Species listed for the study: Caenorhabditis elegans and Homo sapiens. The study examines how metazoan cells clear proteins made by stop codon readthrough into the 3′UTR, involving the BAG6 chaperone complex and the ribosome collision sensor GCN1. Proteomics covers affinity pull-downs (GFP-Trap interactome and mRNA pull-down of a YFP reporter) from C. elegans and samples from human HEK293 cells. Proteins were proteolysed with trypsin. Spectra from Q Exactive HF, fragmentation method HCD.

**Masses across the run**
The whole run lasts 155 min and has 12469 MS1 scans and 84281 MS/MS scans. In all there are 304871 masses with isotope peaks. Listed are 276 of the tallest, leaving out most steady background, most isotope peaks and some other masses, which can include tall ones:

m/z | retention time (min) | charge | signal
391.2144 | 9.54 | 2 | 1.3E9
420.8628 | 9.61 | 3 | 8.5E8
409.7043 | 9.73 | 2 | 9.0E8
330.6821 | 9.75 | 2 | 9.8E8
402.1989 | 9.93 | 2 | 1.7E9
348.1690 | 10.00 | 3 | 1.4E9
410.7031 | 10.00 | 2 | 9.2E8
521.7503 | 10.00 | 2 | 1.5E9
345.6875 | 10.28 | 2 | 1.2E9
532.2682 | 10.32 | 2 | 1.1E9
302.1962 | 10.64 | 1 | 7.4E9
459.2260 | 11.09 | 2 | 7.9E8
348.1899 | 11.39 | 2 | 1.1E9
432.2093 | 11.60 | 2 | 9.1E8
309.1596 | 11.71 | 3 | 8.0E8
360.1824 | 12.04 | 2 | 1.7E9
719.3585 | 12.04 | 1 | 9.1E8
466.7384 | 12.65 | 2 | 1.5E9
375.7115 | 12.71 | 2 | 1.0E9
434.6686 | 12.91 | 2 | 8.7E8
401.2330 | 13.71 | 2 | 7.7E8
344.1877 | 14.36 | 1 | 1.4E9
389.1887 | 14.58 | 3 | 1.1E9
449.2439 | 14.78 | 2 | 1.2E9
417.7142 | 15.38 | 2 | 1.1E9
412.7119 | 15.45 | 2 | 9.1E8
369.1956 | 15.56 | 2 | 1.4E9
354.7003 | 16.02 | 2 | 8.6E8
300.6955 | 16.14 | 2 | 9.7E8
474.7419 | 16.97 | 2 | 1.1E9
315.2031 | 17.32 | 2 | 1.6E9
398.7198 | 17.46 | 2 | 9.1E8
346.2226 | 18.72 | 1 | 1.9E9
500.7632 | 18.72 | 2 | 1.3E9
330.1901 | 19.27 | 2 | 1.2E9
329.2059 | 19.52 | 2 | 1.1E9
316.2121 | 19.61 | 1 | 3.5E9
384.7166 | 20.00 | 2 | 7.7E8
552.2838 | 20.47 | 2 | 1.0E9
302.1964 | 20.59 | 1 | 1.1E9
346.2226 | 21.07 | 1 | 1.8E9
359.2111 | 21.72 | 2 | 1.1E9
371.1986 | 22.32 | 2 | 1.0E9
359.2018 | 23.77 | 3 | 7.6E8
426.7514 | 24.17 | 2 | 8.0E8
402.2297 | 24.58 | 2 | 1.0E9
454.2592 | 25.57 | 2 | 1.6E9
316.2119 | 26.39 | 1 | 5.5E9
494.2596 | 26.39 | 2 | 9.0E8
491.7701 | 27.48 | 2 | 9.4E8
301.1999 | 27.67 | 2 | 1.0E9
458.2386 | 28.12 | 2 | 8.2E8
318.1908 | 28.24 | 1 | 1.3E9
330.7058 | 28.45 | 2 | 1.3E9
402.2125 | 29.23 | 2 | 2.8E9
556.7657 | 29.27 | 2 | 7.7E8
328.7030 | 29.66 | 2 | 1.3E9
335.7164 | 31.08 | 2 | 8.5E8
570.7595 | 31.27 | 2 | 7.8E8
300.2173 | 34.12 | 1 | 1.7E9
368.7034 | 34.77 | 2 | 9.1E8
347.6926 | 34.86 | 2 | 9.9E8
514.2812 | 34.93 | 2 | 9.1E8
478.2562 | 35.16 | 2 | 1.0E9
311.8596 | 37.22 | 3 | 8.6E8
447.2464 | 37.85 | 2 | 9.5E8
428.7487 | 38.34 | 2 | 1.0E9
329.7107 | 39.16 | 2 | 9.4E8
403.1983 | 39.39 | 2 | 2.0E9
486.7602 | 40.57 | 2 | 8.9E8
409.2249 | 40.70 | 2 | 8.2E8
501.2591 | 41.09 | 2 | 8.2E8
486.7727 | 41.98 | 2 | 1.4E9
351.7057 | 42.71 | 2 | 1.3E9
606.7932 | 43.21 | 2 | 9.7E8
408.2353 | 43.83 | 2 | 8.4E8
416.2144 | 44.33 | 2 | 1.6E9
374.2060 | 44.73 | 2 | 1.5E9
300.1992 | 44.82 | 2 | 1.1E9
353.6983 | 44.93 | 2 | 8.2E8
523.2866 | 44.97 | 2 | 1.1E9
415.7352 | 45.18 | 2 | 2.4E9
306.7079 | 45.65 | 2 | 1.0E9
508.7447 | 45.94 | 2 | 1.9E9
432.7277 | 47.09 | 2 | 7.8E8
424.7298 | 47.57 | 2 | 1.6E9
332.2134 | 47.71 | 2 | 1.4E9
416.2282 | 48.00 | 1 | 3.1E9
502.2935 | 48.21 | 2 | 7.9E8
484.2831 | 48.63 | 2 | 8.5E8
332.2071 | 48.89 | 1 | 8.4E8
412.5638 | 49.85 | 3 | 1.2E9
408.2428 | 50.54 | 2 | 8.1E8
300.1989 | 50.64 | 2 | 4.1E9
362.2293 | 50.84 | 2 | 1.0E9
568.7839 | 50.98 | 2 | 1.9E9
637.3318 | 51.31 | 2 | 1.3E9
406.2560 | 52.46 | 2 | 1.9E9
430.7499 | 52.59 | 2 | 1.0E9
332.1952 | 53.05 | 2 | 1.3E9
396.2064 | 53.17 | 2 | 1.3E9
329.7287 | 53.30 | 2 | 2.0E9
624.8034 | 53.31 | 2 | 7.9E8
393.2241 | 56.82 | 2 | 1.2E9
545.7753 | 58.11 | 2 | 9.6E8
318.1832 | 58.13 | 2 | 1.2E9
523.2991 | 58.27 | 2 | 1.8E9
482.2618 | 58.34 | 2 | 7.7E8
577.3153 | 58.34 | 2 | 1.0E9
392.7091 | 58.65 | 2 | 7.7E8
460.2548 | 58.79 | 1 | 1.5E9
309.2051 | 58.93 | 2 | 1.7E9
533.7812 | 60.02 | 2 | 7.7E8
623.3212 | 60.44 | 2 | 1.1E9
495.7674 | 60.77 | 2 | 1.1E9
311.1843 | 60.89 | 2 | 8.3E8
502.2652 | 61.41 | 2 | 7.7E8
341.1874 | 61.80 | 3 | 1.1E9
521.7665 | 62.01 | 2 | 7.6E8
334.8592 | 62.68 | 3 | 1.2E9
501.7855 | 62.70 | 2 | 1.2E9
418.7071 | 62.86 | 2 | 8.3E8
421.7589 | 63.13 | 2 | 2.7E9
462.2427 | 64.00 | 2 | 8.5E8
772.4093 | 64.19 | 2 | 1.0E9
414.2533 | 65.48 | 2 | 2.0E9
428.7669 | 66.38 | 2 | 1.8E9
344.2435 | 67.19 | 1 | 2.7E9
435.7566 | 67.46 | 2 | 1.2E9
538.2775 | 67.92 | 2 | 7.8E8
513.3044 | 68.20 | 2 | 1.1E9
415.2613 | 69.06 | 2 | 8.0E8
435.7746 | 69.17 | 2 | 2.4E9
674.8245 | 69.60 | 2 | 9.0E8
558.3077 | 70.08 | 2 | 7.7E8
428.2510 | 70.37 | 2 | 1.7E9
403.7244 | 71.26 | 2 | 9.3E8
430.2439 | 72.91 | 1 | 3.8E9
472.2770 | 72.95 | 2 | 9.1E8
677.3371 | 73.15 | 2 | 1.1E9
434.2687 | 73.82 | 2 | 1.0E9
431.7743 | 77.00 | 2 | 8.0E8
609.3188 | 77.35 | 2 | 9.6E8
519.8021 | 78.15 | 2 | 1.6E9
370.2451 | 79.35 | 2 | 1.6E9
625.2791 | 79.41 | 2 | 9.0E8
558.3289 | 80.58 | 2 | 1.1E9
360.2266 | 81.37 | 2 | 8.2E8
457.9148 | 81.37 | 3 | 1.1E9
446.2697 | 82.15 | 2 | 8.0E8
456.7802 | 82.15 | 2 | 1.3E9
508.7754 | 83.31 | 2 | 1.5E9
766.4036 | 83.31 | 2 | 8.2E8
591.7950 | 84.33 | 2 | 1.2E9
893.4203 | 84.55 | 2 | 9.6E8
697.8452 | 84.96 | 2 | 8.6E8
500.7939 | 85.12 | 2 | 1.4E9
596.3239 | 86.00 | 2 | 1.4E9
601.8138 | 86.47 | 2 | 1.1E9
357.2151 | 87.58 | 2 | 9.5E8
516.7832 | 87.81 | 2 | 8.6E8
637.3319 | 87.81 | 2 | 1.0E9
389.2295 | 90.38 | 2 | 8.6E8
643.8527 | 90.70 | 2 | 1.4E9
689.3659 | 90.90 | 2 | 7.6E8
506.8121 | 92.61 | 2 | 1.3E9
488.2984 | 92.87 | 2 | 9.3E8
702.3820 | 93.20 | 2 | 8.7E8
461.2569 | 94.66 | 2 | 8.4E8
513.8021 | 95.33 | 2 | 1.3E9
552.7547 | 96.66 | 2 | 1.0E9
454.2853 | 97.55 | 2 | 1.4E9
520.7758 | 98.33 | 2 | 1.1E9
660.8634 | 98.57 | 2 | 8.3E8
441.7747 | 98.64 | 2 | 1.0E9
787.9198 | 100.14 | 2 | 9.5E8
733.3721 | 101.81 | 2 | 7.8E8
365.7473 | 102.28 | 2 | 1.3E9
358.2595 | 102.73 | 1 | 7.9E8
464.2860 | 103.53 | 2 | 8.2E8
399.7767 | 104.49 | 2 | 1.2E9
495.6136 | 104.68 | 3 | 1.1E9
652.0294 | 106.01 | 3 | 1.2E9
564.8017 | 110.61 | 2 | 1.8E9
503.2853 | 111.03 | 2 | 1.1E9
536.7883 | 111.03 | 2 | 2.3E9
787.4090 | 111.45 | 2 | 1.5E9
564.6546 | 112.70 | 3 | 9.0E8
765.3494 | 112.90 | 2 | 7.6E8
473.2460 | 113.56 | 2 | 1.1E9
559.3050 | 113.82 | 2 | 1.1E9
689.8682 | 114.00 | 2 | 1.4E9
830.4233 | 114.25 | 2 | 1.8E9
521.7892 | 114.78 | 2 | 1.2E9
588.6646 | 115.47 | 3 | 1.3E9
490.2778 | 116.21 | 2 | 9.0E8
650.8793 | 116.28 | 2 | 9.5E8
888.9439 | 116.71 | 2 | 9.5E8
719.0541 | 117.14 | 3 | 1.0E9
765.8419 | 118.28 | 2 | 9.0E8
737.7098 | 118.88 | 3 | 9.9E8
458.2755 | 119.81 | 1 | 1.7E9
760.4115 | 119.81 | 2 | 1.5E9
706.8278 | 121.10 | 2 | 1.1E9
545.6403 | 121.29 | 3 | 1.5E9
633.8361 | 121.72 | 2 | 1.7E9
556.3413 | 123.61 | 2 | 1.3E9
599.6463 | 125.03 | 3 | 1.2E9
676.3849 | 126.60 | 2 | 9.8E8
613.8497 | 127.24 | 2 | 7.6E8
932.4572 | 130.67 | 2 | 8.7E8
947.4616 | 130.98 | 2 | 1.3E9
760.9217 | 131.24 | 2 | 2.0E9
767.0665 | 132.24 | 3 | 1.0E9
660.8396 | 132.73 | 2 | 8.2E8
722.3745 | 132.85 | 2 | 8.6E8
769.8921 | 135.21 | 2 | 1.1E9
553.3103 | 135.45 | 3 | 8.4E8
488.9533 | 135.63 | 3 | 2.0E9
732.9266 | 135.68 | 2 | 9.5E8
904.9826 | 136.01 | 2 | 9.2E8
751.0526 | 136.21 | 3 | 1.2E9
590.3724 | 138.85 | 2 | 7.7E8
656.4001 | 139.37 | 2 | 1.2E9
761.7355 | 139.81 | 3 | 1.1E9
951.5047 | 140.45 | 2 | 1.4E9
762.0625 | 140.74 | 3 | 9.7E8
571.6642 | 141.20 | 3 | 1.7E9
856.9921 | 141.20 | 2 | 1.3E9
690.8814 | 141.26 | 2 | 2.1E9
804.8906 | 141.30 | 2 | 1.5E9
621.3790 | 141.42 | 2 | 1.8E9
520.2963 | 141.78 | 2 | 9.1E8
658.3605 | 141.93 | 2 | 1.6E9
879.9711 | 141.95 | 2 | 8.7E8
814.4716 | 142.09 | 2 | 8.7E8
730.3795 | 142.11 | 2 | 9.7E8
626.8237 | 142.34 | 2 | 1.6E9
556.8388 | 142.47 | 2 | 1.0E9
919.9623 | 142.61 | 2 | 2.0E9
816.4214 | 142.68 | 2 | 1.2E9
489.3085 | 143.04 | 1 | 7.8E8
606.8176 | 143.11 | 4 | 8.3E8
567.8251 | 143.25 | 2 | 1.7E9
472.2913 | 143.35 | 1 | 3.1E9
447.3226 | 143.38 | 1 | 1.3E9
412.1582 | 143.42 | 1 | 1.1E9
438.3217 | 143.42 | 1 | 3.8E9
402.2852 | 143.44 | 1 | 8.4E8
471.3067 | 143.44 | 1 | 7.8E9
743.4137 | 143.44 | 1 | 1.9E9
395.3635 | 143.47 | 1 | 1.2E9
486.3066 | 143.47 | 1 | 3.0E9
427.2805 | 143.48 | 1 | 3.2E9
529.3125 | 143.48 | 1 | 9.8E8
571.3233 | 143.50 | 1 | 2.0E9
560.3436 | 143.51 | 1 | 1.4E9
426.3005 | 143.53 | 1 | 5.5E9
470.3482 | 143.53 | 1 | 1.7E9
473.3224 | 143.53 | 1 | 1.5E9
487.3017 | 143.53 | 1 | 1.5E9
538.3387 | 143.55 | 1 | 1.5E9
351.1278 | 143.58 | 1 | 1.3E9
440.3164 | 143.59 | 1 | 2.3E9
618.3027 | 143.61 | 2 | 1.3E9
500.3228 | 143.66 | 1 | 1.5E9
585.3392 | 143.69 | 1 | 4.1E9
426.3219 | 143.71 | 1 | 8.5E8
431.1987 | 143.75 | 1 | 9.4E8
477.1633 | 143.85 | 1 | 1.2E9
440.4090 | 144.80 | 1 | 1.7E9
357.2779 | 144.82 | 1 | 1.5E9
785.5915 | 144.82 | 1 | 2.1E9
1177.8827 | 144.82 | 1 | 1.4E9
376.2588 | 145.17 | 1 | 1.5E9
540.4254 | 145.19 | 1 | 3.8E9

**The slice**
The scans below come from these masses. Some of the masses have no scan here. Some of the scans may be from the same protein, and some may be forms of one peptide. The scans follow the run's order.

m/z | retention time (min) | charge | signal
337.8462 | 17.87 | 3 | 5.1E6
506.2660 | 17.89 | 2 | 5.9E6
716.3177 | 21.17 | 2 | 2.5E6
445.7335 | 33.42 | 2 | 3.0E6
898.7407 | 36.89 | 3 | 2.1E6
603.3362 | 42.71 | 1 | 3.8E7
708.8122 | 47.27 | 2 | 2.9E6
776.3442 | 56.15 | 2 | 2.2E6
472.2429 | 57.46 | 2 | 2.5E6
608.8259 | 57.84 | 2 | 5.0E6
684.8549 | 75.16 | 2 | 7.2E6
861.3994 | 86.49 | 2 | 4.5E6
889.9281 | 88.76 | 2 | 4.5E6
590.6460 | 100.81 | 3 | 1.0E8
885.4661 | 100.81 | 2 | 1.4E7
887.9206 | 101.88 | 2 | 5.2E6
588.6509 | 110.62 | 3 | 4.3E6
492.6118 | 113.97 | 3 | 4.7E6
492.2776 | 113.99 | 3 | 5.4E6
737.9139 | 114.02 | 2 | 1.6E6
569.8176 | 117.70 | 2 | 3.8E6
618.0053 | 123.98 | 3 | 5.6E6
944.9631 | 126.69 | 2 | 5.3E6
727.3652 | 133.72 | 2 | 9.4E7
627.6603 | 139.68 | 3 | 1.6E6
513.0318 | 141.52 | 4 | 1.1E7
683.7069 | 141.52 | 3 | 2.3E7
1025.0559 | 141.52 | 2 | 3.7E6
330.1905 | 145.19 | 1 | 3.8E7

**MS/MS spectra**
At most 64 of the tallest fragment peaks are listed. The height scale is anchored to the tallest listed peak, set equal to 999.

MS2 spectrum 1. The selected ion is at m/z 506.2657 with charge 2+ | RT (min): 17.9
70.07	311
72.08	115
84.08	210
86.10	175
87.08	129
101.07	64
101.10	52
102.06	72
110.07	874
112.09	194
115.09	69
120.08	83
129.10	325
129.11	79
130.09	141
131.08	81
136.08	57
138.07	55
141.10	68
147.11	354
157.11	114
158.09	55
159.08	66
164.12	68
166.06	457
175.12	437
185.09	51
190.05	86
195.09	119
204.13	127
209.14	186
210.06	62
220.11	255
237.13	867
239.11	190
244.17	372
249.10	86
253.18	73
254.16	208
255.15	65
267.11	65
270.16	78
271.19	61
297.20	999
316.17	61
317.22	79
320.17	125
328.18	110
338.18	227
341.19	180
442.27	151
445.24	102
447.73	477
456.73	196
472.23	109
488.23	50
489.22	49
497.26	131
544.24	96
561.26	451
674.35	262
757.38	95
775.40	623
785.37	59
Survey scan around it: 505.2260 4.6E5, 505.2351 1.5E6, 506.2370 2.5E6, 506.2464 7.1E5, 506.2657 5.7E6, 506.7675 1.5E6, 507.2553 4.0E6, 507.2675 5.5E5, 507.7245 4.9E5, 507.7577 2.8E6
Marked peaks: 175.12 = y1; 561.26 = y5; 674.35 = y6; 775.40 = y7; 456.73 = y8²⁺; 237.13 = b2; 338.18 = b3; 157.11 = y1-H2O; 158.09 = y1-NH3; 544.24 = y5-NH3; 757.38 = y7-H2O; 447.73 = y8-H2O²⁺; 320.17 = b3-H2O; 209.14 = a2; 497.26 = precursor-H2O²⁺; 185.09 = PS internal; 239.11 = HT internal; 70.07 = Imm-P; 72.08 = Imm-V; 86.10 = Imm-L/I; 110.07 = Imm-H; 112.09 = Imm-R-NH3; 129.11 = Imm-R
Best candidate: VHTLPSSDR
Est. probability: 0.99

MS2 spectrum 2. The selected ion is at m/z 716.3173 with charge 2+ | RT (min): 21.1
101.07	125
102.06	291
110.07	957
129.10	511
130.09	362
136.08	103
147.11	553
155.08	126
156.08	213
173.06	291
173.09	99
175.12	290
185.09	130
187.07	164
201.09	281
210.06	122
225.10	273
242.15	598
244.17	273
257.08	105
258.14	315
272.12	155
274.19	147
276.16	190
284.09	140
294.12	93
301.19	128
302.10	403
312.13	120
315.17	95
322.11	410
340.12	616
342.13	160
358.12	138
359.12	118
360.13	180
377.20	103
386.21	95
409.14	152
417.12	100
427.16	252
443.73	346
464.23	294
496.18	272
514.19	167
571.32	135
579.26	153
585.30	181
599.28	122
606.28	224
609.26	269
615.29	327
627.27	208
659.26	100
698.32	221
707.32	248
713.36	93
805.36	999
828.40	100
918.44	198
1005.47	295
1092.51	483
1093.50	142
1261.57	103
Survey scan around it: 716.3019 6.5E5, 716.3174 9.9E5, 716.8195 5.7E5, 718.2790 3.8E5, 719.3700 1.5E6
Marked peaks: 147.11 = y1; 276.16 = y2; 377.20 = y3; 464.23 = y4; 579.26 = y5; 805.36 = y7; 918.44 = y8; 1005.47 = y9; 1092.51 = y10; 615.29 = y11²⁺; 340.12 = b3; 427.16 = b4; 514.19 = b5; 627.27 = b6; 129.10 = y1-H2O; 130.09 = y1-NH3; 258.14 = y2-H2O; 606.28 = y11-H2O²⁺; 322.11 = b3-H2O; 409.14 = b4-H2O; 496.18 = b5-H2O; 609.26 = b6-H2O; 312.13 = a3; 599.28 = a6; 707.32 = precursor-H2O²⁺; 225.10 = HS internal; 342.13 = PED internal; 659.26 = PEDSTE internal; 102.06 = Imm-E; 110.07 = Imm-H
Best candidate: SDHSSLPEDSTEK
Est. probability: 0.99

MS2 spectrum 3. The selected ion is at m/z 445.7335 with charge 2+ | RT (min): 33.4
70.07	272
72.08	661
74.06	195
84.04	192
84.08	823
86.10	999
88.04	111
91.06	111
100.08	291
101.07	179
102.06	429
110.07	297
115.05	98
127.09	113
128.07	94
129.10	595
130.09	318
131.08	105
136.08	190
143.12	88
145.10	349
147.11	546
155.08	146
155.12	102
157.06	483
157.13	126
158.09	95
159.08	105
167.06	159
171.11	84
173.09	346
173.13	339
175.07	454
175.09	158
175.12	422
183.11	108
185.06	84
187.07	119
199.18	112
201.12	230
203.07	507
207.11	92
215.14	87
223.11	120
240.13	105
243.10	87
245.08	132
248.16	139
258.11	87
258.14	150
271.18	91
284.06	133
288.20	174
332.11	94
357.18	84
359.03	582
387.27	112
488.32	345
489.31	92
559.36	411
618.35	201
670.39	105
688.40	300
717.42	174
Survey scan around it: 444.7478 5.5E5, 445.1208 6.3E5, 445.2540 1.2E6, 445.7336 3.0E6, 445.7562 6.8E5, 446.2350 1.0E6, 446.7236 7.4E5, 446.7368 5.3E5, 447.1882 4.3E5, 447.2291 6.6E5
Marked peaks: 175.12 = y1; 288.20 = y2; 387.27 = y3; 488.32 = y4; 559.36 = y5; 688.40 = y6; 203.07 = b2; 332.11 = b3; 158.09 = y1-NH3; 271.18 = y2-NH3; 670.39 = y6-H2O; 185.06 = b2-H2O; 175.07 = a2; 72.08 = Imm-V; 74.06 = Imm-T; 84.04 = Imm-E-H2O; 86.10 = Imm-L/I; 88.04 = Imm-D; 102.06 = Imm-E
Best candidate: SDEATVLR
Est. probability: 0.99

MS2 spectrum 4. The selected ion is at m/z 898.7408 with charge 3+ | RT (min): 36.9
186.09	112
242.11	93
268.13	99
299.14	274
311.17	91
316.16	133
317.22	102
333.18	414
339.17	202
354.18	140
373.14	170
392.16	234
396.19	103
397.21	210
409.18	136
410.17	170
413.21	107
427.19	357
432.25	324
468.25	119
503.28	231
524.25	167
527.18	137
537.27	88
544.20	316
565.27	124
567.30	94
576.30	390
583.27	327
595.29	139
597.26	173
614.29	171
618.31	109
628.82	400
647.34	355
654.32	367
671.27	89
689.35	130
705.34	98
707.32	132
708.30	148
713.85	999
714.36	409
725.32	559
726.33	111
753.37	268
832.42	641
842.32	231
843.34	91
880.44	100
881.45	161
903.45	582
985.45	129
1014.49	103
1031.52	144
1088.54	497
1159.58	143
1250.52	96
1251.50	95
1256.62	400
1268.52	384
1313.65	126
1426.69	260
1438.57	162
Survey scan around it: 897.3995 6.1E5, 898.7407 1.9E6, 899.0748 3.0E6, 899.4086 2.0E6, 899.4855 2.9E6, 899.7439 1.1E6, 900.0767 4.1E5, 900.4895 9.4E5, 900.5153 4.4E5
Marked peaks: 333.18 = y3; 432.25 = y4; 576.30 = y6; 647.34 = y7; 832.42 = y9; 903.45 = y10; 1031.52 = y11; 1088.54 = y12; 1159.58 = y13; 1256.62 = y14; 628.82 = y14²⁺; 1313.65 = y15; 1426.69 = y16; 713.85 = y16²⁺; 985.45 = y22²⁺; 242.11 = b3; 299.14 = b4; 427.19 = b5; 597.26 = b7; 725.32 = b8; 1268.52 = b14; 1438.57 = b16; 1014.49 = y11-NH3; 705.34 = y16-NH3²⁺; 409.18 = b5-H2O; 410.17 = b5-NH3; 707.32 = b8-H2O; 708.30 = b8-NH3; 1250.52 = b14-H2O; 1251.50 = b14-NH3; 186.09 = GQ internal; 268.13 = P[Oxidation]GP internal; 339.17 = P[Oxidation]GPA internal; 354.18 = PAGQ internal; 373.14 = P[Oxidation]GSD internal; 524.25 = P[Oxidation]GPAGQ internal; 544.20 = P[Oxidation]GSDGN internal
Best candidate: GPSGQP[Oxidation]GQP[Oxidation]GSDGNP[Oxidation]GPAGQAGQAGSVGEK
Est. probability: 0.70
Not ruled out: other (prob. 0.30)

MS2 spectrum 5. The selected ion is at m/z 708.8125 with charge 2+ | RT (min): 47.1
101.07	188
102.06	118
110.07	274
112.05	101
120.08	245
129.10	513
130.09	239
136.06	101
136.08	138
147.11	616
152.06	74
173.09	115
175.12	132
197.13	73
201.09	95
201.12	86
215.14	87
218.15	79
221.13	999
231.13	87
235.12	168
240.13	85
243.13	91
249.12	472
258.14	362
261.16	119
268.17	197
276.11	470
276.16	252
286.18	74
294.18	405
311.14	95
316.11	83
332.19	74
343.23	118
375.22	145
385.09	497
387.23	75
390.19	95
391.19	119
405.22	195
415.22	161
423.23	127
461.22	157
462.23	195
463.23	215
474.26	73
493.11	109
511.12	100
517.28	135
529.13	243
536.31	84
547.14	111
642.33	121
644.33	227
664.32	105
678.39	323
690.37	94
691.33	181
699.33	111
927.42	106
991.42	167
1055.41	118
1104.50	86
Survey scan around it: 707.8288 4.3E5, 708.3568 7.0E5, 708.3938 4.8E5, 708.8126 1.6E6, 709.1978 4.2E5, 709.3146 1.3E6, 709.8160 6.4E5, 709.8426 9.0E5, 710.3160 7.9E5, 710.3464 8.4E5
Marked peaks: 147.11 = y1; 218.15 = y2; 332.19 = y3; 517.28 = y5; 664.32 = y6; 1055.41 = y9; 249.12 = b2; 129.10 = y1-H2O; 130.09 = y1-NH3; 201.12 = y2-NH3; 991.42 = y9-CH4SO; 1104.50 = y10-CH4SO; 221.13 = a2; 101.07 = Imm-Q; 102.06 = Imm-E; 120.08 = Imm-F
Best candidate: TFIDM[Oxidation]EM[Oxidation]GQNAK
Est. probability: 0.99

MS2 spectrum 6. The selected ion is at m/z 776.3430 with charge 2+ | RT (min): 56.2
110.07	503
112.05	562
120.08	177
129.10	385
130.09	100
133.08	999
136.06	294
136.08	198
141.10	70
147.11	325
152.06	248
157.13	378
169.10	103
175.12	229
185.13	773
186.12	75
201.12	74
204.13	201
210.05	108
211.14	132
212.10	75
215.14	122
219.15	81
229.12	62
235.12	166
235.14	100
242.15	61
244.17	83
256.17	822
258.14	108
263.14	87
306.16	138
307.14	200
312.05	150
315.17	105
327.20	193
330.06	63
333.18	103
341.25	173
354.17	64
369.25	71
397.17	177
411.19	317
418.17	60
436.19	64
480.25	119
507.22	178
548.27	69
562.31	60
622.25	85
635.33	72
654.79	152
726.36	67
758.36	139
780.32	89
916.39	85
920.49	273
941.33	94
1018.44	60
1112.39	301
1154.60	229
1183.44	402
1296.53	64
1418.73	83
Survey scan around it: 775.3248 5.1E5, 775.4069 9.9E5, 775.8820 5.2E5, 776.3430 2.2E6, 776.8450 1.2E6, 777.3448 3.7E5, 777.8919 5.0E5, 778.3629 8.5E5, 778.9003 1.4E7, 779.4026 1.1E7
Marked peaks: 147.11 = y1; 307.14 = y2; 436.19 = y3; 507.22 = y4; 622.25 = y5; 780.32 = y7; 1112.39 = y10; 1183.44 = y11; 1296.53 = y12; 185.13 = b2; 256.17 = b3; 369.25 = b4; 129.10 = y1-H2O; 130.09 = y1-NH3; 418.17 = y3-H2O; 157.13 = a2; 341.25 = a4; 242.15 = IAG internal; 327.20 = AAIA internal
Best candidate: LAAIAGN[Deamidated]C[Carbamidomethyl]GTDAEC[Carbamidomethyl]K
Est. probability: 0.95

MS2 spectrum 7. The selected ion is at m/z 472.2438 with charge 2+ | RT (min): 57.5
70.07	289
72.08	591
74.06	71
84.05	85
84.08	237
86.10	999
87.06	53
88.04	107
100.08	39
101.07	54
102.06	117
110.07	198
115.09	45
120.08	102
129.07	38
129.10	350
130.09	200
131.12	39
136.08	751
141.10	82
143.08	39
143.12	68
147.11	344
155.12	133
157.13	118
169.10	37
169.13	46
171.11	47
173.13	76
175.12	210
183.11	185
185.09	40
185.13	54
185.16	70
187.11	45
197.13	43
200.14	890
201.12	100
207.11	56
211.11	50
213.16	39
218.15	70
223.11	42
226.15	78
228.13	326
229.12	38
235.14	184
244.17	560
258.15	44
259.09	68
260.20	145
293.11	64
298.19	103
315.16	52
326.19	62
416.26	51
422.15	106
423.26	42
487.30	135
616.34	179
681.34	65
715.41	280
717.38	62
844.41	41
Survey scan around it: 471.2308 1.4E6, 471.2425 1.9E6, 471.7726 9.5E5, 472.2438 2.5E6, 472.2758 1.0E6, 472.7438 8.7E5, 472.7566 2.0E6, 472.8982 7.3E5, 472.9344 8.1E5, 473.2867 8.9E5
Marked peaks: 147.11 = y1; 260.20 = y2; 423.26 = y3; 681.34 = y5; 844.41 = y6; 129.10 = y1-H2O; 130.09 = y1-NH3; 235.14 = a2; 422.15 = YEE internal; 72.08 = Imm-V; 84.05 = Imm-E-H2O; 84.08 = Imm-K-NH3; 86.10 = Imm-L/I; 102.06 = Imm-E; 136.08 = Imm-Y
Best candidate: VYEEYLK
Est. probability: 0.98

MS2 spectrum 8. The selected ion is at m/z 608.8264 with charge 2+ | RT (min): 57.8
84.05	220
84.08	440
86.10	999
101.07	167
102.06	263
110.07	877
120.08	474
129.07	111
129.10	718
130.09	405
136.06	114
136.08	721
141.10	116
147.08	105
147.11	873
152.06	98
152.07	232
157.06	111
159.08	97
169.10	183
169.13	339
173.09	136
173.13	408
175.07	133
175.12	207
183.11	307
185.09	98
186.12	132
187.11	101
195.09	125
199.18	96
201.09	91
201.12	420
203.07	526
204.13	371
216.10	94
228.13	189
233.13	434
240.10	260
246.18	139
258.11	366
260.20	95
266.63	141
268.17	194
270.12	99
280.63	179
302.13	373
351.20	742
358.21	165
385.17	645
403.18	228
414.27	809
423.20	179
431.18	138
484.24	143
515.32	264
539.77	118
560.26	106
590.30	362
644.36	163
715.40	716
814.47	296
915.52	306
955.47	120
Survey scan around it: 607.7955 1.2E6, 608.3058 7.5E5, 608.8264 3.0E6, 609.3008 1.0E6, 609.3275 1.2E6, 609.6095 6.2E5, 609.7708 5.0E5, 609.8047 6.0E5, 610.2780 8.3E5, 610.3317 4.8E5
Marked peaks: 147.11 = y1; 246.18 = y2; 414.27 = y4; 515.32 = y5; 644.36 = y6; 715.40 = y7; 814.47 = y8; 915.52 = y9; 203.07 = b2; 302.13 = b3; 403.18 = b4; 129.10 = y1-H2O; 130.09 = y1-NH3; 385.17 = b4-H2O; 484.24 = b5-H2O; 175.07 = a2; 268.17 = PAV internal; 84.05 = Imm-E-H2O; 84.08 = Imm-K-NH3; 102.06 = Imm-E
Best candidate: SDVTVAETPAVK
Est. probability: 0.99

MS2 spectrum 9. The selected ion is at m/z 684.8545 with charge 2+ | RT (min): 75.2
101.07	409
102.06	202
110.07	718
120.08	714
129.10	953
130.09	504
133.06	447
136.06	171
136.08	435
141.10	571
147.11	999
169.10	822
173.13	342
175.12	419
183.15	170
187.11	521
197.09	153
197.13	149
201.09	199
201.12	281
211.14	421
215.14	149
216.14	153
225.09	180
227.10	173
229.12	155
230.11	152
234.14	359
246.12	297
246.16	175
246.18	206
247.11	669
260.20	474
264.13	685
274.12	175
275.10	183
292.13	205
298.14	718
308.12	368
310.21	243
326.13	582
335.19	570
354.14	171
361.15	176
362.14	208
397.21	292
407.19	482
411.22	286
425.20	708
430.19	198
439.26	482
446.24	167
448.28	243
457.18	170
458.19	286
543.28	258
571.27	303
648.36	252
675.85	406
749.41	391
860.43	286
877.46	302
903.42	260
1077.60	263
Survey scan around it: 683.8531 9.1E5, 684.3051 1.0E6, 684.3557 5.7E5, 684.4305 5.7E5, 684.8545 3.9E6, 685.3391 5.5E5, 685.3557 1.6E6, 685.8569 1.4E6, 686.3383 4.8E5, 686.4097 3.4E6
Marked peaks: 147.11 = y1; 234.14 = y2; 335.19 = y3; 448.28 = y4; 648.36 = y6; 749.41 = y7; 877.46 = y8; 292.13 = b2; 129.10 = y1-H2O; 130.09 = y1-NH3; 216.14 = y2-H2O; 860.43 = y8-NH3; 274.12 = b2-H2O; 275.10 = b2-NH3; 361.15 = b3-H2O; 362.14 = b3-NH3; 903.42 = b8-H2O; 101.07 = a1; 264.13 = a2; 675.85 = precursor-H2O²⁺; 430.19 = QTAE internal; 102.06 = Imm-E; 136.08 = Imm-Y
Best candidate: QYSLQTAEITSK
Est. probability: 0.99

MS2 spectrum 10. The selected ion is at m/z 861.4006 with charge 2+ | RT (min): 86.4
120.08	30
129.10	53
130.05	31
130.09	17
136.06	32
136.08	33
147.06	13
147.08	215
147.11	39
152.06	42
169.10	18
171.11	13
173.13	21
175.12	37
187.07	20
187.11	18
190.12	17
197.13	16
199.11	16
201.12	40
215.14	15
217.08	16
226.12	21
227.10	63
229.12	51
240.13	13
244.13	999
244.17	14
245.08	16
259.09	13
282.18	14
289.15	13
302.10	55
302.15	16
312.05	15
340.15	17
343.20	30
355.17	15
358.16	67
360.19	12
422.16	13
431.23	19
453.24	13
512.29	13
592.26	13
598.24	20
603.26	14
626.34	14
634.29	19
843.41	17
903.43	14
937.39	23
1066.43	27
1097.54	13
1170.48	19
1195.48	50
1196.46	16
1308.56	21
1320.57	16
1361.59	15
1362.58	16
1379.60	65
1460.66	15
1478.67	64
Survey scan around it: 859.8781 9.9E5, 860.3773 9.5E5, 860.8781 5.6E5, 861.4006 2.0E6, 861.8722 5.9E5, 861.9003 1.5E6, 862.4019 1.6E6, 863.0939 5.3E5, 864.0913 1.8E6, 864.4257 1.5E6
Marked peaks: 147.08 = y1; 343.20 = y3; 244.13 = b2; 603.26 = b5; 937.39 = b8; 1066.43 = b9; 1195.48 = b10; 598.24 = b10²⁺; 1308.56 = b11; 1379.60 = b12; 1478.67 = b13; 130.05 = y1-NH3; 226.12 = b2-H2O; 227.10 = b2-NH3; 355.17 = b3-H2O; 1361.59 = b12-H2O; 1362.58 = b12-NH3; 1460.66 = b13-H2O; 171.11 = AV internal; 187.07 = EG internal; 197.13 = VP internal; 217.08 = DE-CO internal; 245.08 = DE internal; 259.09 = EE internal; 422.16 = YEE internal; 136.08 = Imm-Y
Best candidate: KDETEGNYEELAVPQ
Est. probability: 0.99

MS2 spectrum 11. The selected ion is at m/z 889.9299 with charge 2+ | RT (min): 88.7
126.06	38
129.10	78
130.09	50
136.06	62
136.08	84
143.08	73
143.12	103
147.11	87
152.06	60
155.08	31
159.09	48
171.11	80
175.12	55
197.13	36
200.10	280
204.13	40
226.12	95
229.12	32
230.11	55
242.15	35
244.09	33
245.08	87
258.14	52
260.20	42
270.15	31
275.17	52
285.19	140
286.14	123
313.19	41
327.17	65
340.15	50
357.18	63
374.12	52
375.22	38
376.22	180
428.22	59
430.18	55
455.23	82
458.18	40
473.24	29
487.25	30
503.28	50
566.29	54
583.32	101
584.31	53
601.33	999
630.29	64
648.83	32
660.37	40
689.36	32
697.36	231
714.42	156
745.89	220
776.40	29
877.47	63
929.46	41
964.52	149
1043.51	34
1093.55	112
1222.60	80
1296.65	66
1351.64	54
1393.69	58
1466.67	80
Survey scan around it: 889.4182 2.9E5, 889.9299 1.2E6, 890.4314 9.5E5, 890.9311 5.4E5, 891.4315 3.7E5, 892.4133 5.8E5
Marked peaks: 147.11 = y1; 275.17 = y2; 376.22 = y3; 601.33 = y5; 714.42 = y6; 877.47 = y7; 964.52 = y8; 1093.55 = y9; 1222.60 = y10; 1351.64 = y11; 1466.67 = y12; 143.08 = b2; 200.10 = b3; 313.19 = b4; 428.22 = b5; 129.10 = y1-H2O; 130.09 = y1-NH3; 258.14 = y2-NH3; 487.25 = y4-NH3; 583.32 = y5-H2O; 584.31 = y5-NH3; 285.19 = a4; 143.12 = GL-CO internal; 171.11 = GL internal; 226.12 = PQ internal; 229.12 = LD internal; 230.11 = QT internal; 242.15 = AGL internal; 245.08 = DE internal; 286.14 = GLD internal; 327.17 = PQT internal; 357.18 = AGLD internal; 374.12 = DEE internal; 455.23 = PQTQ internal; 136.08 = Imm-Y
Best candidate: AAGLDEEESYLPQTQK
Est. probability: 0.99

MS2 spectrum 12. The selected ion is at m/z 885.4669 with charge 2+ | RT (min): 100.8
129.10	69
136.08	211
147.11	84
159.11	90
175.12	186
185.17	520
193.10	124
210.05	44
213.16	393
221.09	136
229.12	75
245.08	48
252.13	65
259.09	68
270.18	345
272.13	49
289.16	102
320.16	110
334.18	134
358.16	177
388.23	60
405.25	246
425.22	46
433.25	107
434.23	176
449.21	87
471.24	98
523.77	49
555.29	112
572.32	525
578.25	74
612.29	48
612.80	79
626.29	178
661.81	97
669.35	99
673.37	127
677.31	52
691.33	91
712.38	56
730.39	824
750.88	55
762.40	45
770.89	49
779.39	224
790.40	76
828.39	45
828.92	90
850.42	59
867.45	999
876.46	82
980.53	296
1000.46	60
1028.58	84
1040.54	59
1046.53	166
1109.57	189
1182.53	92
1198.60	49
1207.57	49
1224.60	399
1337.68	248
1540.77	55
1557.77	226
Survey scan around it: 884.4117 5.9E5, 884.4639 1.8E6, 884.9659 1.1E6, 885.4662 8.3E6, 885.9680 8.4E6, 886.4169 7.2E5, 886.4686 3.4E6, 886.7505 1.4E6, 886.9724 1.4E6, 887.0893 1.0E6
Marked peaks: 175.12 = y1; 289.16 = y2; 388.23 = y3; 572.32 = y5; 673.37 = y6; 730.39 = y7; 867.45 = y8; 434.23 = y8²⁺; 980.53 = y9; 1109.57 = y10; 555.29 = y10²⁺; 1224.60 = y11; 612.80 = y11²⁺; 1337.68 = y12; 669.35 = y12²⁺; 750.88 = y13²⁺; 1557.77 = y14; 779.39 = y14²⁺; 828.92 = y15²⁺; 213.16 = b2; 270.18 = b3; 433.25 = b4; 790.40 = b7; 1040.54 = b9; 272.13 = y2-NH3; 712.38 = y7-H2O; 850.42 = y8-NH3; 425.22 = y8-H2O²⁺; 1207.57 = y11-NH3; 185.17 = a2; 405.25 = a4; 762.40 = a7; 876.46 = precursor-H2O²⁺; 193.10 = GY-CO internal; 221.09 = GY internal; 229.12 = LD internal; 245.08 = DE internal; 320.16 = VGY internal; 334.18 = GYL internal; 358.16 = LDE internal; 449.21 = GYLD internal; 471.24 = LDEI internal; 136.08 = Imm-Y
Best candidate: LVGYLDEIHGTPSVNR
Est. probability: 0.99

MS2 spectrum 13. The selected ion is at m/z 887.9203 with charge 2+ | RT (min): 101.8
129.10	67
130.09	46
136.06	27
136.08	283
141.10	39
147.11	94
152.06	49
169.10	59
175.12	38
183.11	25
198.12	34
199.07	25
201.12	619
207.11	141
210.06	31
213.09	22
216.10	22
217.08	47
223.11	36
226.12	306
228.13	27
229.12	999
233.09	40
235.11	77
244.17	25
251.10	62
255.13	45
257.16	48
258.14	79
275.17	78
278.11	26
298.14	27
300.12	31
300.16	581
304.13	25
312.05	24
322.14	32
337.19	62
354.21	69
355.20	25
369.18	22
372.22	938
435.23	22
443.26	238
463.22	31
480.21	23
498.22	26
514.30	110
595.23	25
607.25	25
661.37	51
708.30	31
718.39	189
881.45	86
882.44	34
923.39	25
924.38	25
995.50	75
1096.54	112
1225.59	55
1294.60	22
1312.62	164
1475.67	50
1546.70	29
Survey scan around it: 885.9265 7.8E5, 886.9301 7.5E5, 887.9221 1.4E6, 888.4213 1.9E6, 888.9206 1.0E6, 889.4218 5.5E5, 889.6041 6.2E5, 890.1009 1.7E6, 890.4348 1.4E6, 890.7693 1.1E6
Marked peaks: 147.11 = y1; 275.17 = y2; 372.22 = y3; 443.26 = y4; 514.30 = y5; 661.37 = y6; 718.39 = y7; 881.45 = y8; 995.50 = y9; 1096.54 = y10; 1225.59 = y11; 1312.62 = y12; 1475.67 = y13; 1546.70 = y14; 229.12 = b2; 300.16 = b3; 463.22 = b4; 129.10 = y1-H2O; 130.09 = y1-NH3; 257.16 = y2-H2O; 258.14 = y2-NH3; 354.21 = y3-H2O; 355.20 = y3-NH3; 1294.60 = y12-H2O; 201.12 = a2; 141.10 = AP-CO internal; 169.10 = AP internal; 198.12 = PQ-CO internal; 199.07 = SE-H2O internal; 207.11 = AY-CO internal; 216.10 = TN internal; 217.08 = SE internal; 223.11 = YS-CO internal; 226.12 = PQ internal; 233.09 = YS-H2O internal; 235.11 = AY internal; 251.10 = YS internal; 278.11 = NY internal; 304.13 = AYS-H2O internal; 322.14 = AYS internal; 136.08 = Imm-Y
Best candidate: DLAYSETNYGFAAPQK
Est. probability: 0.99

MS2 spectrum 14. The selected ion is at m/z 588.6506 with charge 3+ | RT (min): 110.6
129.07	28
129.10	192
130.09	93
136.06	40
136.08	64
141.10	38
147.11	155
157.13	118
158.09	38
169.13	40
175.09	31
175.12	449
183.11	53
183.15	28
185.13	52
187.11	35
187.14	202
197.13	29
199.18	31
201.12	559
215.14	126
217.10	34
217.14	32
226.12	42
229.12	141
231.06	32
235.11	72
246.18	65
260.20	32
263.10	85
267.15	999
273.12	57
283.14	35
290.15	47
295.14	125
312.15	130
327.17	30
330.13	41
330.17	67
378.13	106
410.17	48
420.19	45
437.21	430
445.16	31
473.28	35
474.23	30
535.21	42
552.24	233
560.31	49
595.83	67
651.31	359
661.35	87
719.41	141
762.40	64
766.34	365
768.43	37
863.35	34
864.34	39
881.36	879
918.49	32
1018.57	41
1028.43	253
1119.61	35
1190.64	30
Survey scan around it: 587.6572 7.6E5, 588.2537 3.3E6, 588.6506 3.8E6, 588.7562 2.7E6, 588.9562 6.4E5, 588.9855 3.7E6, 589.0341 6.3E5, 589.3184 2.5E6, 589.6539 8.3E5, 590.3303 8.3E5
Marked peaks: 147.11 = y1; 246.18 = y2; 197.13 = y3²⁺; 719.41 = y7; 1018.57 = y10; 1119.61 = y11; 560.31 = y11²⁺; 1190.64 = y12; 595.83 = y12²⁺; 661.35 = y13²⁺; 768.43 = y15²⁺; 229.12 = b2; 330.17 = b3; 129.10 = y1-H2O; 130.09 = y1-NH3; 312.15 = b3-H2O; 201.12 = a2; 273.12 = TGN internal; 327.17 = PSAA internal; 474.23 = PSAAF internal
Best candidate: DLTLMATGNKPSAAFVK
Est. probability: 0.99
Probable second peptide in the scan: FFDDVDFDR, 2+, precursor 588.25. Ions: 175.12 = y1; 290.15 = y2; 295.14 = b2; 410.17 = b3; 437.21 = y3; 552.24 = y4; 651.31 = y5; 766.34 = y6; 881.36 = y7; 1028.43 = y8

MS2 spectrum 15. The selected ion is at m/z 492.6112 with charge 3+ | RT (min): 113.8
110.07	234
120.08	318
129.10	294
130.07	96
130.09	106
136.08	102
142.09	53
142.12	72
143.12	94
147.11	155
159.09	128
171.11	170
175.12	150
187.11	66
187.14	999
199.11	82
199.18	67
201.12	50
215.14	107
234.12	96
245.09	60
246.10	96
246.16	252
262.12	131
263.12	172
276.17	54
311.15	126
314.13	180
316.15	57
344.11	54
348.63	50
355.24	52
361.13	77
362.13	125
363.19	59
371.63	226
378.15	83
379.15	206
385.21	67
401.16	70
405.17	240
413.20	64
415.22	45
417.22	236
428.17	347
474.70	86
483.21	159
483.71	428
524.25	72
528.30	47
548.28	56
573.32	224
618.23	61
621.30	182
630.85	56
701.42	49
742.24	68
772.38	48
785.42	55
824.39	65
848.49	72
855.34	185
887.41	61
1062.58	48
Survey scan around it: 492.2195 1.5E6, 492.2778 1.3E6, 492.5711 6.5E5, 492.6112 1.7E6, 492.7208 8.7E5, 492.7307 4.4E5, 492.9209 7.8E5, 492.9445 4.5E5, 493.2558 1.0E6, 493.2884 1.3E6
Marked peaks: 147.11 = y1; 363.19 = y3; 573.32 = y5; 701.42 = y6; 848.49 = y7; 1062.58 = y9; 630.85 = y11²⁺; 215.14 = b2; 129.10 = y1-H2O; 130.09 = y1-NH3; 187.14 = a2; 314.13 = PTD internal; 316.15 = TDV internal; 413.20 = PTDV internal; 120.08 = Imm-F
Best candidate: TIPTDVFKPLTDK as its M+1 isotope
Est. probability: 0.95

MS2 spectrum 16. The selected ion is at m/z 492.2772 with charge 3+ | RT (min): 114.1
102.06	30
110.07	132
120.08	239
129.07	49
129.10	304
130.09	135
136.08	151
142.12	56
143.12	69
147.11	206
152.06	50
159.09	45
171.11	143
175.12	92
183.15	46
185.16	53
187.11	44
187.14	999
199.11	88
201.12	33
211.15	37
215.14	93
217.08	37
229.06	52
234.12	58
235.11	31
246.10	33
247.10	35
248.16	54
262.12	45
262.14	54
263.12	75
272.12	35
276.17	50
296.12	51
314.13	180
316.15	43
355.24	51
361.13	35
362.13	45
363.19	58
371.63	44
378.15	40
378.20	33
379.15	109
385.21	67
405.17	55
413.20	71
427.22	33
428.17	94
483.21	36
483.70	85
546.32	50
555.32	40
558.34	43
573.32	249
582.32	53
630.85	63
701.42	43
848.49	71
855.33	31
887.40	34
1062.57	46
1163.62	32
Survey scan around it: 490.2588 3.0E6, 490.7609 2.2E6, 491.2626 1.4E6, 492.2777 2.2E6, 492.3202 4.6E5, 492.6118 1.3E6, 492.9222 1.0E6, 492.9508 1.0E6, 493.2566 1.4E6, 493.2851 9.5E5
Marked peaks: 147.11 = y1; 262.14 = y2; 363.19 = y3; 573.32 = y5; 701.42 = y6; 848.49 = y7; 1062.57 = y9; 1163.62 = y10; 582.32 = y10²⁺; 630.85 = y11²⁺; 215.14 = b2; 129.10 = y1-H2O; 130.09 = y1-NH3; 555.32 = y5-H2O; 187.14 = a2; 171.11 = PT-CO internal; 183.15 = IP-CO internal; 199.11 = PT internal; 211.15 = IP internal; 276.17 = FK internal; 296.12 = PTD-H2O internal; 314.13 = PTD internal; 316.15 = TDV internal; 413.20 = PTDV internal; 427.22 = IPTD internal; 120.08 = Imm-F
Best candidate: TIPTDVFKPLTDK
Est. probability: 0.99

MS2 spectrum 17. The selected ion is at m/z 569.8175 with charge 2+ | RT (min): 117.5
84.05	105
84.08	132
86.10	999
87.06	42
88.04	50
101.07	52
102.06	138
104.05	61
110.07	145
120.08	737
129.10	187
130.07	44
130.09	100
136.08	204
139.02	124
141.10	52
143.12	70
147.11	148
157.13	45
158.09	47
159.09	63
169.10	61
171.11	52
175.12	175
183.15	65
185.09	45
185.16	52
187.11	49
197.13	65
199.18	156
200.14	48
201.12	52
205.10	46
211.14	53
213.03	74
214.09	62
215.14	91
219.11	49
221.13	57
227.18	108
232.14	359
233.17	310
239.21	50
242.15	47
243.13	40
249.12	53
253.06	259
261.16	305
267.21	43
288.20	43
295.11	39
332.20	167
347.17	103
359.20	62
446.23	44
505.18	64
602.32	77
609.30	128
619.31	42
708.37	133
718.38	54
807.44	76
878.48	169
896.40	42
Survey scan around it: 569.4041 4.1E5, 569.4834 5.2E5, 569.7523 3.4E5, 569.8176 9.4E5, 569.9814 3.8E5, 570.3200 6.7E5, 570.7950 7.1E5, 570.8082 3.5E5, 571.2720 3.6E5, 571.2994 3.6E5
Marked peaks: 175.12 = y1; 232.14 = y2; 347.17 = y3; 446.23 = y4; 609.30 = y5; 708.37 = y6; 807.44 = y7; 878.48 = y8; 261.16 = b2; 332.20 = b3; 158.09 = y1-NH3; 233.17 = a2; 143.12 = AV-CO internal; 171.11 = AV internal; 219.11 = FA internal; 86.10 = Imm-L/I; 120.08 = Imm-F; 136.08 = Imm-Y
Best candidate: LFAVVYVN[Deamidated]GR
Est. probability: 0.99

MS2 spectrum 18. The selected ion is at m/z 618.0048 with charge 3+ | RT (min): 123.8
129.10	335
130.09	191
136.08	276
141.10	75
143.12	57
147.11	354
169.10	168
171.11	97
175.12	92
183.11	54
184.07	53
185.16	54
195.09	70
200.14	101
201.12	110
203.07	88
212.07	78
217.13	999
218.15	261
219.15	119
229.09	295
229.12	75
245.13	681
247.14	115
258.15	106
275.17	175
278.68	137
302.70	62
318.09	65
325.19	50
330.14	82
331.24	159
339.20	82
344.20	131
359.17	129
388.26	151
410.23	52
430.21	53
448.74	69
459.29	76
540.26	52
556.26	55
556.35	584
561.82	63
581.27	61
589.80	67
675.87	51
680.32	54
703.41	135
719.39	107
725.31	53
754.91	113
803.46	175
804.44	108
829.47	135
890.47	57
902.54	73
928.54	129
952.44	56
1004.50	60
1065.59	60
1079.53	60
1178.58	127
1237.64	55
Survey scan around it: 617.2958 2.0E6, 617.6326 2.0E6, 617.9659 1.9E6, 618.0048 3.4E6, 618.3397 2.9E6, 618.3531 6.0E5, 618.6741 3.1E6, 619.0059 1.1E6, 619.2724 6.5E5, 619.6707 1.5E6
Marked peaks: 147.11 = y1; 218.15 = y2; 331.24 = y3; 829.47 = y8; 928.54 = y9; 1065.59 = y10; 561.82 = y11²⁺; 1237.64 = y12; 675.87 = y13²⁺; 719.39 = y14²⁺; 754.91 = y15²⁺; 804.44 = y16²⁺; 245.13 = b2; 344.20 = b3; 129.10 = y1-H2O; 130.09 = y1-NH3; 200.14 = y2-H2O; 201.12 = y2-NH3; 217.13 = a2; 143.12 = VA-CO internal; 171.11 = VA internal; 195.09 = GH internal; 219.15 = FV-CO internal; 229.12 = LD internal; 247.14 = FV internal; 258.15 = VAS internal
Best candidate: PFVASLDGHVDGVQVLAK
Est. probability: 0.99

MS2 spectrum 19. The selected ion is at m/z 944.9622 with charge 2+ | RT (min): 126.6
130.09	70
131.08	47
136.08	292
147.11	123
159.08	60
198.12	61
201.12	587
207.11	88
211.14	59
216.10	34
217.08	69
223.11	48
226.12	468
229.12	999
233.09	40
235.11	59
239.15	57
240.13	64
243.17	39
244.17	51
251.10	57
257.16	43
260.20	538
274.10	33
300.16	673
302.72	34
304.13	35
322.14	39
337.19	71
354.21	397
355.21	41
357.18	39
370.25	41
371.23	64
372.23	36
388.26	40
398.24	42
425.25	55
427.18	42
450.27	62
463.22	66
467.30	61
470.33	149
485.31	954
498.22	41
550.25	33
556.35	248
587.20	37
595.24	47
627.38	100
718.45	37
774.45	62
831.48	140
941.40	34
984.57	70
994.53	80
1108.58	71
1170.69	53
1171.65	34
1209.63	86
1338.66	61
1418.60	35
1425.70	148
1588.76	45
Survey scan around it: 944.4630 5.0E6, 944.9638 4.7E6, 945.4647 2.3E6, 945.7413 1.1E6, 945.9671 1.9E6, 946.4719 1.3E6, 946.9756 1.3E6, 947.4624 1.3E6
Marked peaks: 260.20 = y2; 388.26 = y3; 485.31 = y4; 556.35 = y5; 627.38 = y6; 774.45 = y7; 831.48 = y8; 994.53 = y9; 1108.58 = y10; 1209.63 = y11; 1338.66 = y12; 1425.70 = y13; 1588.76 = y14; 229.12 = b2; 300.16 = b3; 463.22 = b4; 550.25 = b5; 243.17 = y2-NH3; 370.25 = y3-H2O; 371.23 = y3-NH3; 467.30 = y4-H2O; 201.12 = a2; 198.12 = PQ-CO internal; 207.11 = AY-CO internal; 216.10 = TN internal; 217.08 = SE internal; 223.11 = YS-CO internal; 226.12 = PQ internal; 233.09 = YS-H2O internal; 235.11 = AY internal; 240.13 = AAP internal; 251.10 = YS internal; 257.16 = QK internal; 304.13 = AYS-H2O internal; 322.14 = AYS internal; 354.21 = PQK internal; 425.25 = APQK internal; 136.08 = Imm-Y
Best candidate: DLAYSETNYGFAAPQKI as its M+1 isotope
Est. probability: 0.99

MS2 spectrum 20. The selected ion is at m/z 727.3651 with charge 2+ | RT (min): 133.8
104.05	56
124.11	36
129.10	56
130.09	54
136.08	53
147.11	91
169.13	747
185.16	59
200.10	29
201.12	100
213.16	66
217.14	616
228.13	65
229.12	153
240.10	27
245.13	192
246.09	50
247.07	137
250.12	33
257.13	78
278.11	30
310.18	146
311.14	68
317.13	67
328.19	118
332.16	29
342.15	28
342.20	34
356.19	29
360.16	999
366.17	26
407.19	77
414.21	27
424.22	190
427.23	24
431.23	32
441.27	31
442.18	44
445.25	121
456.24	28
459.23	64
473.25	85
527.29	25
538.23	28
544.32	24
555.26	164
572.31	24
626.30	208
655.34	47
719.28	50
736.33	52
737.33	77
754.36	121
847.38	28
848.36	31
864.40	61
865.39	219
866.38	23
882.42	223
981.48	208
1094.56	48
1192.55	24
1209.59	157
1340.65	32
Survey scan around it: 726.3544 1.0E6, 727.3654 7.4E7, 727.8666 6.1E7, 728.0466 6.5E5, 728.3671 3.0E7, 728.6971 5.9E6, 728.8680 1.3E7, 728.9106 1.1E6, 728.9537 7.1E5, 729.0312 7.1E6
Marked peaks: 147.11 = y1; 310.18 = y2; 424.22 = y3; 555.26 = y4; 626.30 = y5; 754.36 = y6; 882.42 = y7; 981.48 = y8; 1094.56 = y9; 1209.59 = y10; 1340.65 = y11; 245.13 = b2; 360.16 = b3; 473.25 = b4; 572.31 = b5; 129.10 = y1-H2O; 130.09 = y1-NH3; 407.19 = y3-NH3; 538.23 = y4-NH3; 737.33 = y6-NH3; 865.39 = y7-NH3; 342.15 = b3-H2O; 217.14 = a2; 332.16 = a3; 445.25 = a4; 544.32 = a5; 185.16 = LV-CO internal; 200.10 = QA internal; 201.12 = DL-CO internal; 213.16 = LV internal; 228.13 = VQ internal; 229.12 = DL internal; 246.09 = MN internal; 247.07 = MD internal; 250.12 = NY-CO internal; 257.13 = QQ internal; 278.11 = NY internal; 317.13 = AMN internal; 356.19 = VQQ internal; 427.23 = VQQA internal; 456.24 = DLVQ internal; 459.23 = MDLV internal; 104.05 = Imm-M; 136.08 = Imm-Y
Best candidate: LMDLVQQAMNYK
Est. probability: 0.99

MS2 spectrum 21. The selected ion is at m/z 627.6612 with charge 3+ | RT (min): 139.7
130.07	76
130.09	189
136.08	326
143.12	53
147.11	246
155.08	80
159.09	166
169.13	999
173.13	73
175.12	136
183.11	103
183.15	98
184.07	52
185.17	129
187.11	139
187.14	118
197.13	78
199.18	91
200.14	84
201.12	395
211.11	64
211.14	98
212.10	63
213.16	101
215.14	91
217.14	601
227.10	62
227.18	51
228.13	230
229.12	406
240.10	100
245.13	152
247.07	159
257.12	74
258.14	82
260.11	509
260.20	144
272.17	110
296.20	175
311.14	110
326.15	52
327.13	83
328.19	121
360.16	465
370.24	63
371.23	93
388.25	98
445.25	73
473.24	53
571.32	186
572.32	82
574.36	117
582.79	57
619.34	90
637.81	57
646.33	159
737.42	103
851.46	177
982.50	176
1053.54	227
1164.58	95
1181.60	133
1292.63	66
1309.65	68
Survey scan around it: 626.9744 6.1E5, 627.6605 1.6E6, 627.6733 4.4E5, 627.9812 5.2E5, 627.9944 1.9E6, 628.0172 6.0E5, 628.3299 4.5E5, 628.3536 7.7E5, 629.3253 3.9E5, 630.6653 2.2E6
Against scan 20, this peptide measures about 427.25 Da heavier. The peaks in common include scan 20's b2, b3, b4, b5 and y1. Shifted by that mass: that scan's y2 to 737.42 (y5 here), y3 to 851.46 (y6 here), y4 to 982.50 (y7 here), y5 to 1053.54 (y8 here), y6 to 1181.60 (y9 here).
Marked peaks: 147.11 = y1; 260.20 = y2; 388.25 = y3; 574.36 = y4; 737.42 = y5; 851.46 = y6; 982.50 = y7; 1053.54 = y8; 1181.60 = y9; 1309.65 = y10; 245.13 = b2; 360.16 = b3; 473.24 = b4; 572.32 = b5; 130.09 = y1-NH3; 370.24 = y3-H2O; 371.23 = y3-NH3; 1164.58 = y9-NH3; 582.79 = y9-NH3²⁺; 1292.63 = y10-NH3; 217.14 = a2; 445.25 = a4; 136.08 = Imm-Y
Best candidate: LMDLVQQAMNYK[Carboxymethyl]QLK
Est. probability: 0.75
Not ruled out: other (prob. 0.25)

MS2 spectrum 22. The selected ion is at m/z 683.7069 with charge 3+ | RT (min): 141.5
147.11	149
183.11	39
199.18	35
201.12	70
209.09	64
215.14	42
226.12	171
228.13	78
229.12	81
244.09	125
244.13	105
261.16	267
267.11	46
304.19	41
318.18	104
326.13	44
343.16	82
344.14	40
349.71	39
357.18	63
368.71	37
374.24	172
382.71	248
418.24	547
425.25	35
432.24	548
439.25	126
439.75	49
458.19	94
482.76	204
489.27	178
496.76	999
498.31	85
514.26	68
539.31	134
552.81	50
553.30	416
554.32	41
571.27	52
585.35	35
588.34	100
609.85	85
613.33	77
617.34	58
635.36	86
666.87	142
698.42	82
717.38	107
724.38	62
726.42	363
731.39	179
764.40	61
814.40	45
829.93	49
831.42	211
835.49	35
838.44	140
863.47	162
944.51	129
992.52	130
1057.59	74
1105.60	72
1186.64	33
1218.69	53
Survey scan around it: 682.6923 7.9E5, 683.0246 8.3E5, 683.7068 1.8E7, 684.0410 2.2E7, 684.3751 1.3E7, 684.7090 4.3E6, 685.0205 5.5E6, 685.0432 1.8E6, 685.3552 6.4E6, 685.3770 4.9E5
Marked peaks: 147.11 = y1; 261.16 = y2; 374.24 = y3; 489.27 = y4; 588.34 = y5; 717.38 = y6; 831.42 = y7; 944.51 = y8; 1057.59 = y9; 1186.64 = y10; 229.12 = b2; 514.26 = b4; 613.33 = b5; 726.42 = b6; 863.47 = b7; 432.24 = b7²⁺; 992.52 = b8; 496.76 = b8²⁺; 1105.60 = b9; 553.30 = b9²⁺; 1218.69 = b10; 609.85 = b10²⁺; 666.87 = b11²⁺; 731.39 = b12²⁺; 838.44 = b14²⁺; 244.13 = y2-NH3; 814.40 = y7-NH3; 829.93 = b14-NH3²⁺; 201.12 = a2; 698.42 = a6; 835.49 = a7; 228.13 = LN internal; 244.09 = NE internal; 267.11 = HE internal; 326.13 = EVD-H2O internal; 343.16 = NEV internal; 344.14 = EVD internal; 357.18 = LNE internal; 458.19 = NEVD internal; 498.31 = ERVL internal
Best candidate: IDERVLHELLNEVDLNK
Est. probability: 0.99

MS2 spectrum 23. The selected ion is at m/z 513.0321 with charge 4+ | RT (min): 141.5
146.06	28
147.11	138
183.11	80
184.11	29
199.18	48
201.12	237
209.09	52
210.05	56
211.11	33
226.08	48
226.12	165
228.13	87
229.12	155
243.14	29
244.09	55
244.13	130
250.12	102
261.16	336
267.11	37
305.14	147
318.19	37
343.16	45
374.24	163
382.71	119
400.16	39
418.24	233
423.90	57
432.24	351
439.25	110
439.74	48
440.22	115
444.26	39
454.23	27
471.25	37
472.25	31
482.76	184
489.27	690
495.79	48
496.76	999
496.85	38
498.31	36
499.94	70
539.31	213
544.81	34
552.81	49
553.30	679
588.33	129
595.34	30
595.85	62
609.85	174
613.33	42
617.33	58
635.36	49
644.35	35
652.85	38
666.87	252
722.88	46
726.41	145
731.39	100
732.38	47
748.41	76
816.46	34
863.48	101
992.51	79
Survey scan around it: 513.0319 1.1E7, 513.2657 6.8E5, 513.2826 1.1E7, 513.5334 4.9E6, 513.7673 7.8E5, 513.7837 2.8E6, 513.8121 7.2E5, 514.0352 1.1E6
The same neutral mass as scan 22, in a different charge state and at about the same time. Shared peaks include scan 22's b10²⁺, b11²⁺, b12²⁺, y1, y2, y3, y4 and y5.
Marked peaks: 147.11 = y1; 261.16 = y2; 374.24 = y3; 489.27 = y4; 588.33 = y5; 229.12 = b2; 613.33 = b5; 726.41 = b6; 863.48 = b7; 432.24 = b7²⁺; 992.51 = b8; 496.76 = b8²⁺; 553.30 = b9²⁺; 609.85 = b10²⁺; 666.87 = b11²⁺; 731.39 = b12²⁺; 244.13 = y2-NH3; 471.25 = y4-H2O; 472.25 = y4-NH3; 211.11 = b2-H2O; 722.88 = b12-NH3²⁺; 201.12 = a2; 226.08 = NE-H2O internal; 228.13 = LN internal; 244.09 = NE internal; 267.11 = HE internal; 343.16 = NEV internal; 498.31 = ERVL internal
Best candidate: IDERVLHELLNEVDLNK
Est. probability: 0.99

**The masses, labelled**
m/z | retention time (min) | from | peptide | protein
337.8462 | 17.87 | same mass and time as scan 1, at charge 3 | VHTLPSSDR | vti-1
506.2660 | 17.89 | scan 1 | VHTLPSSDR | vti-1
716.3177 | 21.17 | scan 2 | SDHSSLPEDSTEK | rpb-3
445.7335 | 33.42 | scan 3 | SDEATVLR | mrpl-21
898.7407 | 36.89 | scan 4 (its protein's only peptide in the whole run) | GPSGQP[Oxidation]GQP[Oxidation]GSDGNP[Oxidation]GPAGQAGQAGSVGEK (uncertain) | bli-6, if the peptide is right (rests on one peptide)
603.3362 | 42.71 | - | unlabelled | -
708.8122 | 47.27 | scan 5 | TFIDM[Oxidation]EM[Oxidation]GQNAK | gpdh-3
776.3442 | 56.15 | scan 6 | LAAIAGN[Deamidated]C[Carbamidomethyl]GTDAEC[Carbamidomethyl]K | Disease resistance R13L4/SHOC-2-like LRR domain-containing protein (Q95ZS5)
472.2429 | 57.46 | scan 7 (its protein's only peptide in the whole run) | VYEEYLK | erh-1 (rests on one peptide)
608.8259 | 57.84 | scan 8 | SDVTVAETPAVK | hil-2
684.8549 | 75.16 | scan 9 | QYSLQTAEITSK | vti-1
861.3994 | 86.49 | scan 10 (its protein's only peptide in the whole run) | KDETEGNYEELAVPQ | Uncharacterized protein (C5VUK3) (rests on one peptide)
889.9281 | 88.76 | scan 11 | AAGLDEEESYLPQTQK | dcaf-13
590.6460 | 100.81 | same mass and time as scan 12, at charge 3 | LVGYLDEIHGTPSVNR | gpdh-3
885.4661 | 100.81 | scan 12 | LVGYLDEIHGTPSVNR | gpdh-3
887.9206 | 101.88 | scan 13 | DLAYSETNYGFAAPQK | inx-14
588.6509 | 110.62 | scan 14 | DLTLMATGNKPSAAFVK | Disease resistance R13L4/SHOC-2-like LRR domain-containing protein (Q95ZS5)
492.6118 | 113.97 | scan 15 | TIPTDVFKPLTDK as its M+1 isotope | lron-9
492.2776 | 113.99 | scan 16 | TIPTDVFKPLTDK | lron-9
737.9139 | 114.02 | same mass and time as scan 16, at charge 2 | TIPTDVFKPLTDK | lron-9
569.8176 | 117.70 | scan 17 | LFAVVYVN[Deamidated]GR | mrpl-21
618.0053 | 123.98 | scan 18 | PFVASLDGHVDGVQVLAK | dcaf-13
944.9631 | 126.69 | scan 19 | DLAYSETNYGFAAPQKI as its M+1 isotope | inx-14
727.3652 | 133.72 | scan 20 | LMDLVQQAMNYK | snu-13
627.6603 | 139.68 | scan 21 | LMDLVQQAMNYK[Carboxymethyl]QLK (uncertain) | snu-13, if the peptide is right
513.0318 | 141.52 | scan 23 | IDERVLHELLNEVDLNK | gpdh-3
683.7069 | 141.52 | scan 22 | IDERVLHELLNEVDLNK | gpdh-3
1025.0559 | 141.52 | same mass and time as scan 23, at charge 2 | IDERVLHELLNEVDLNK | gpdh-3
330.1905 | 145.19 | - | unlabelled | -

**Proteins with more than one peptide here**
- Scans 1 and 9: 2 peptides of t-SNARE coiled-coil homology domain-containing protein (vti-1, O18230). These scans cover residues 17-28 and 32-40 of its 224 residues.
- Scans 3 and 17: 2 peptides of Large ribosomal subunit protein bL21m (mrpl-21, Q6A575). These scans cover residues 61-70 and 153-160 of its 171 residues.
- Scans 5, 12, 22 and 23: 3 peptides of Probable glycerol-3-phosphate dehydrogenase, mitochondrial (gpdh-3, P90795). These scans cover residues 599-610, 660-676 and 702-717 of its 722 residues.
- Scans 6 and 14: 2 peptides of Disease resistance R13L4/SHOC-2-like LRR domain-containing protein (CELE_F56A8.3, Q95ZS5). These scans cover residues 123-137 and 286-302 of its 444 residues.
- Scans 11 and 18: 2 peptides of DDB1- and CUL4-associated factor 13 (dcaf-13, Q23494). These scans cover residues 57-74 and 421-436 of its 444 residues.
- Scans 13 and 19: 2 peptides of Innexin-14 (inx-14, O62136). These scans cover residues 418-434 of its 434 residues.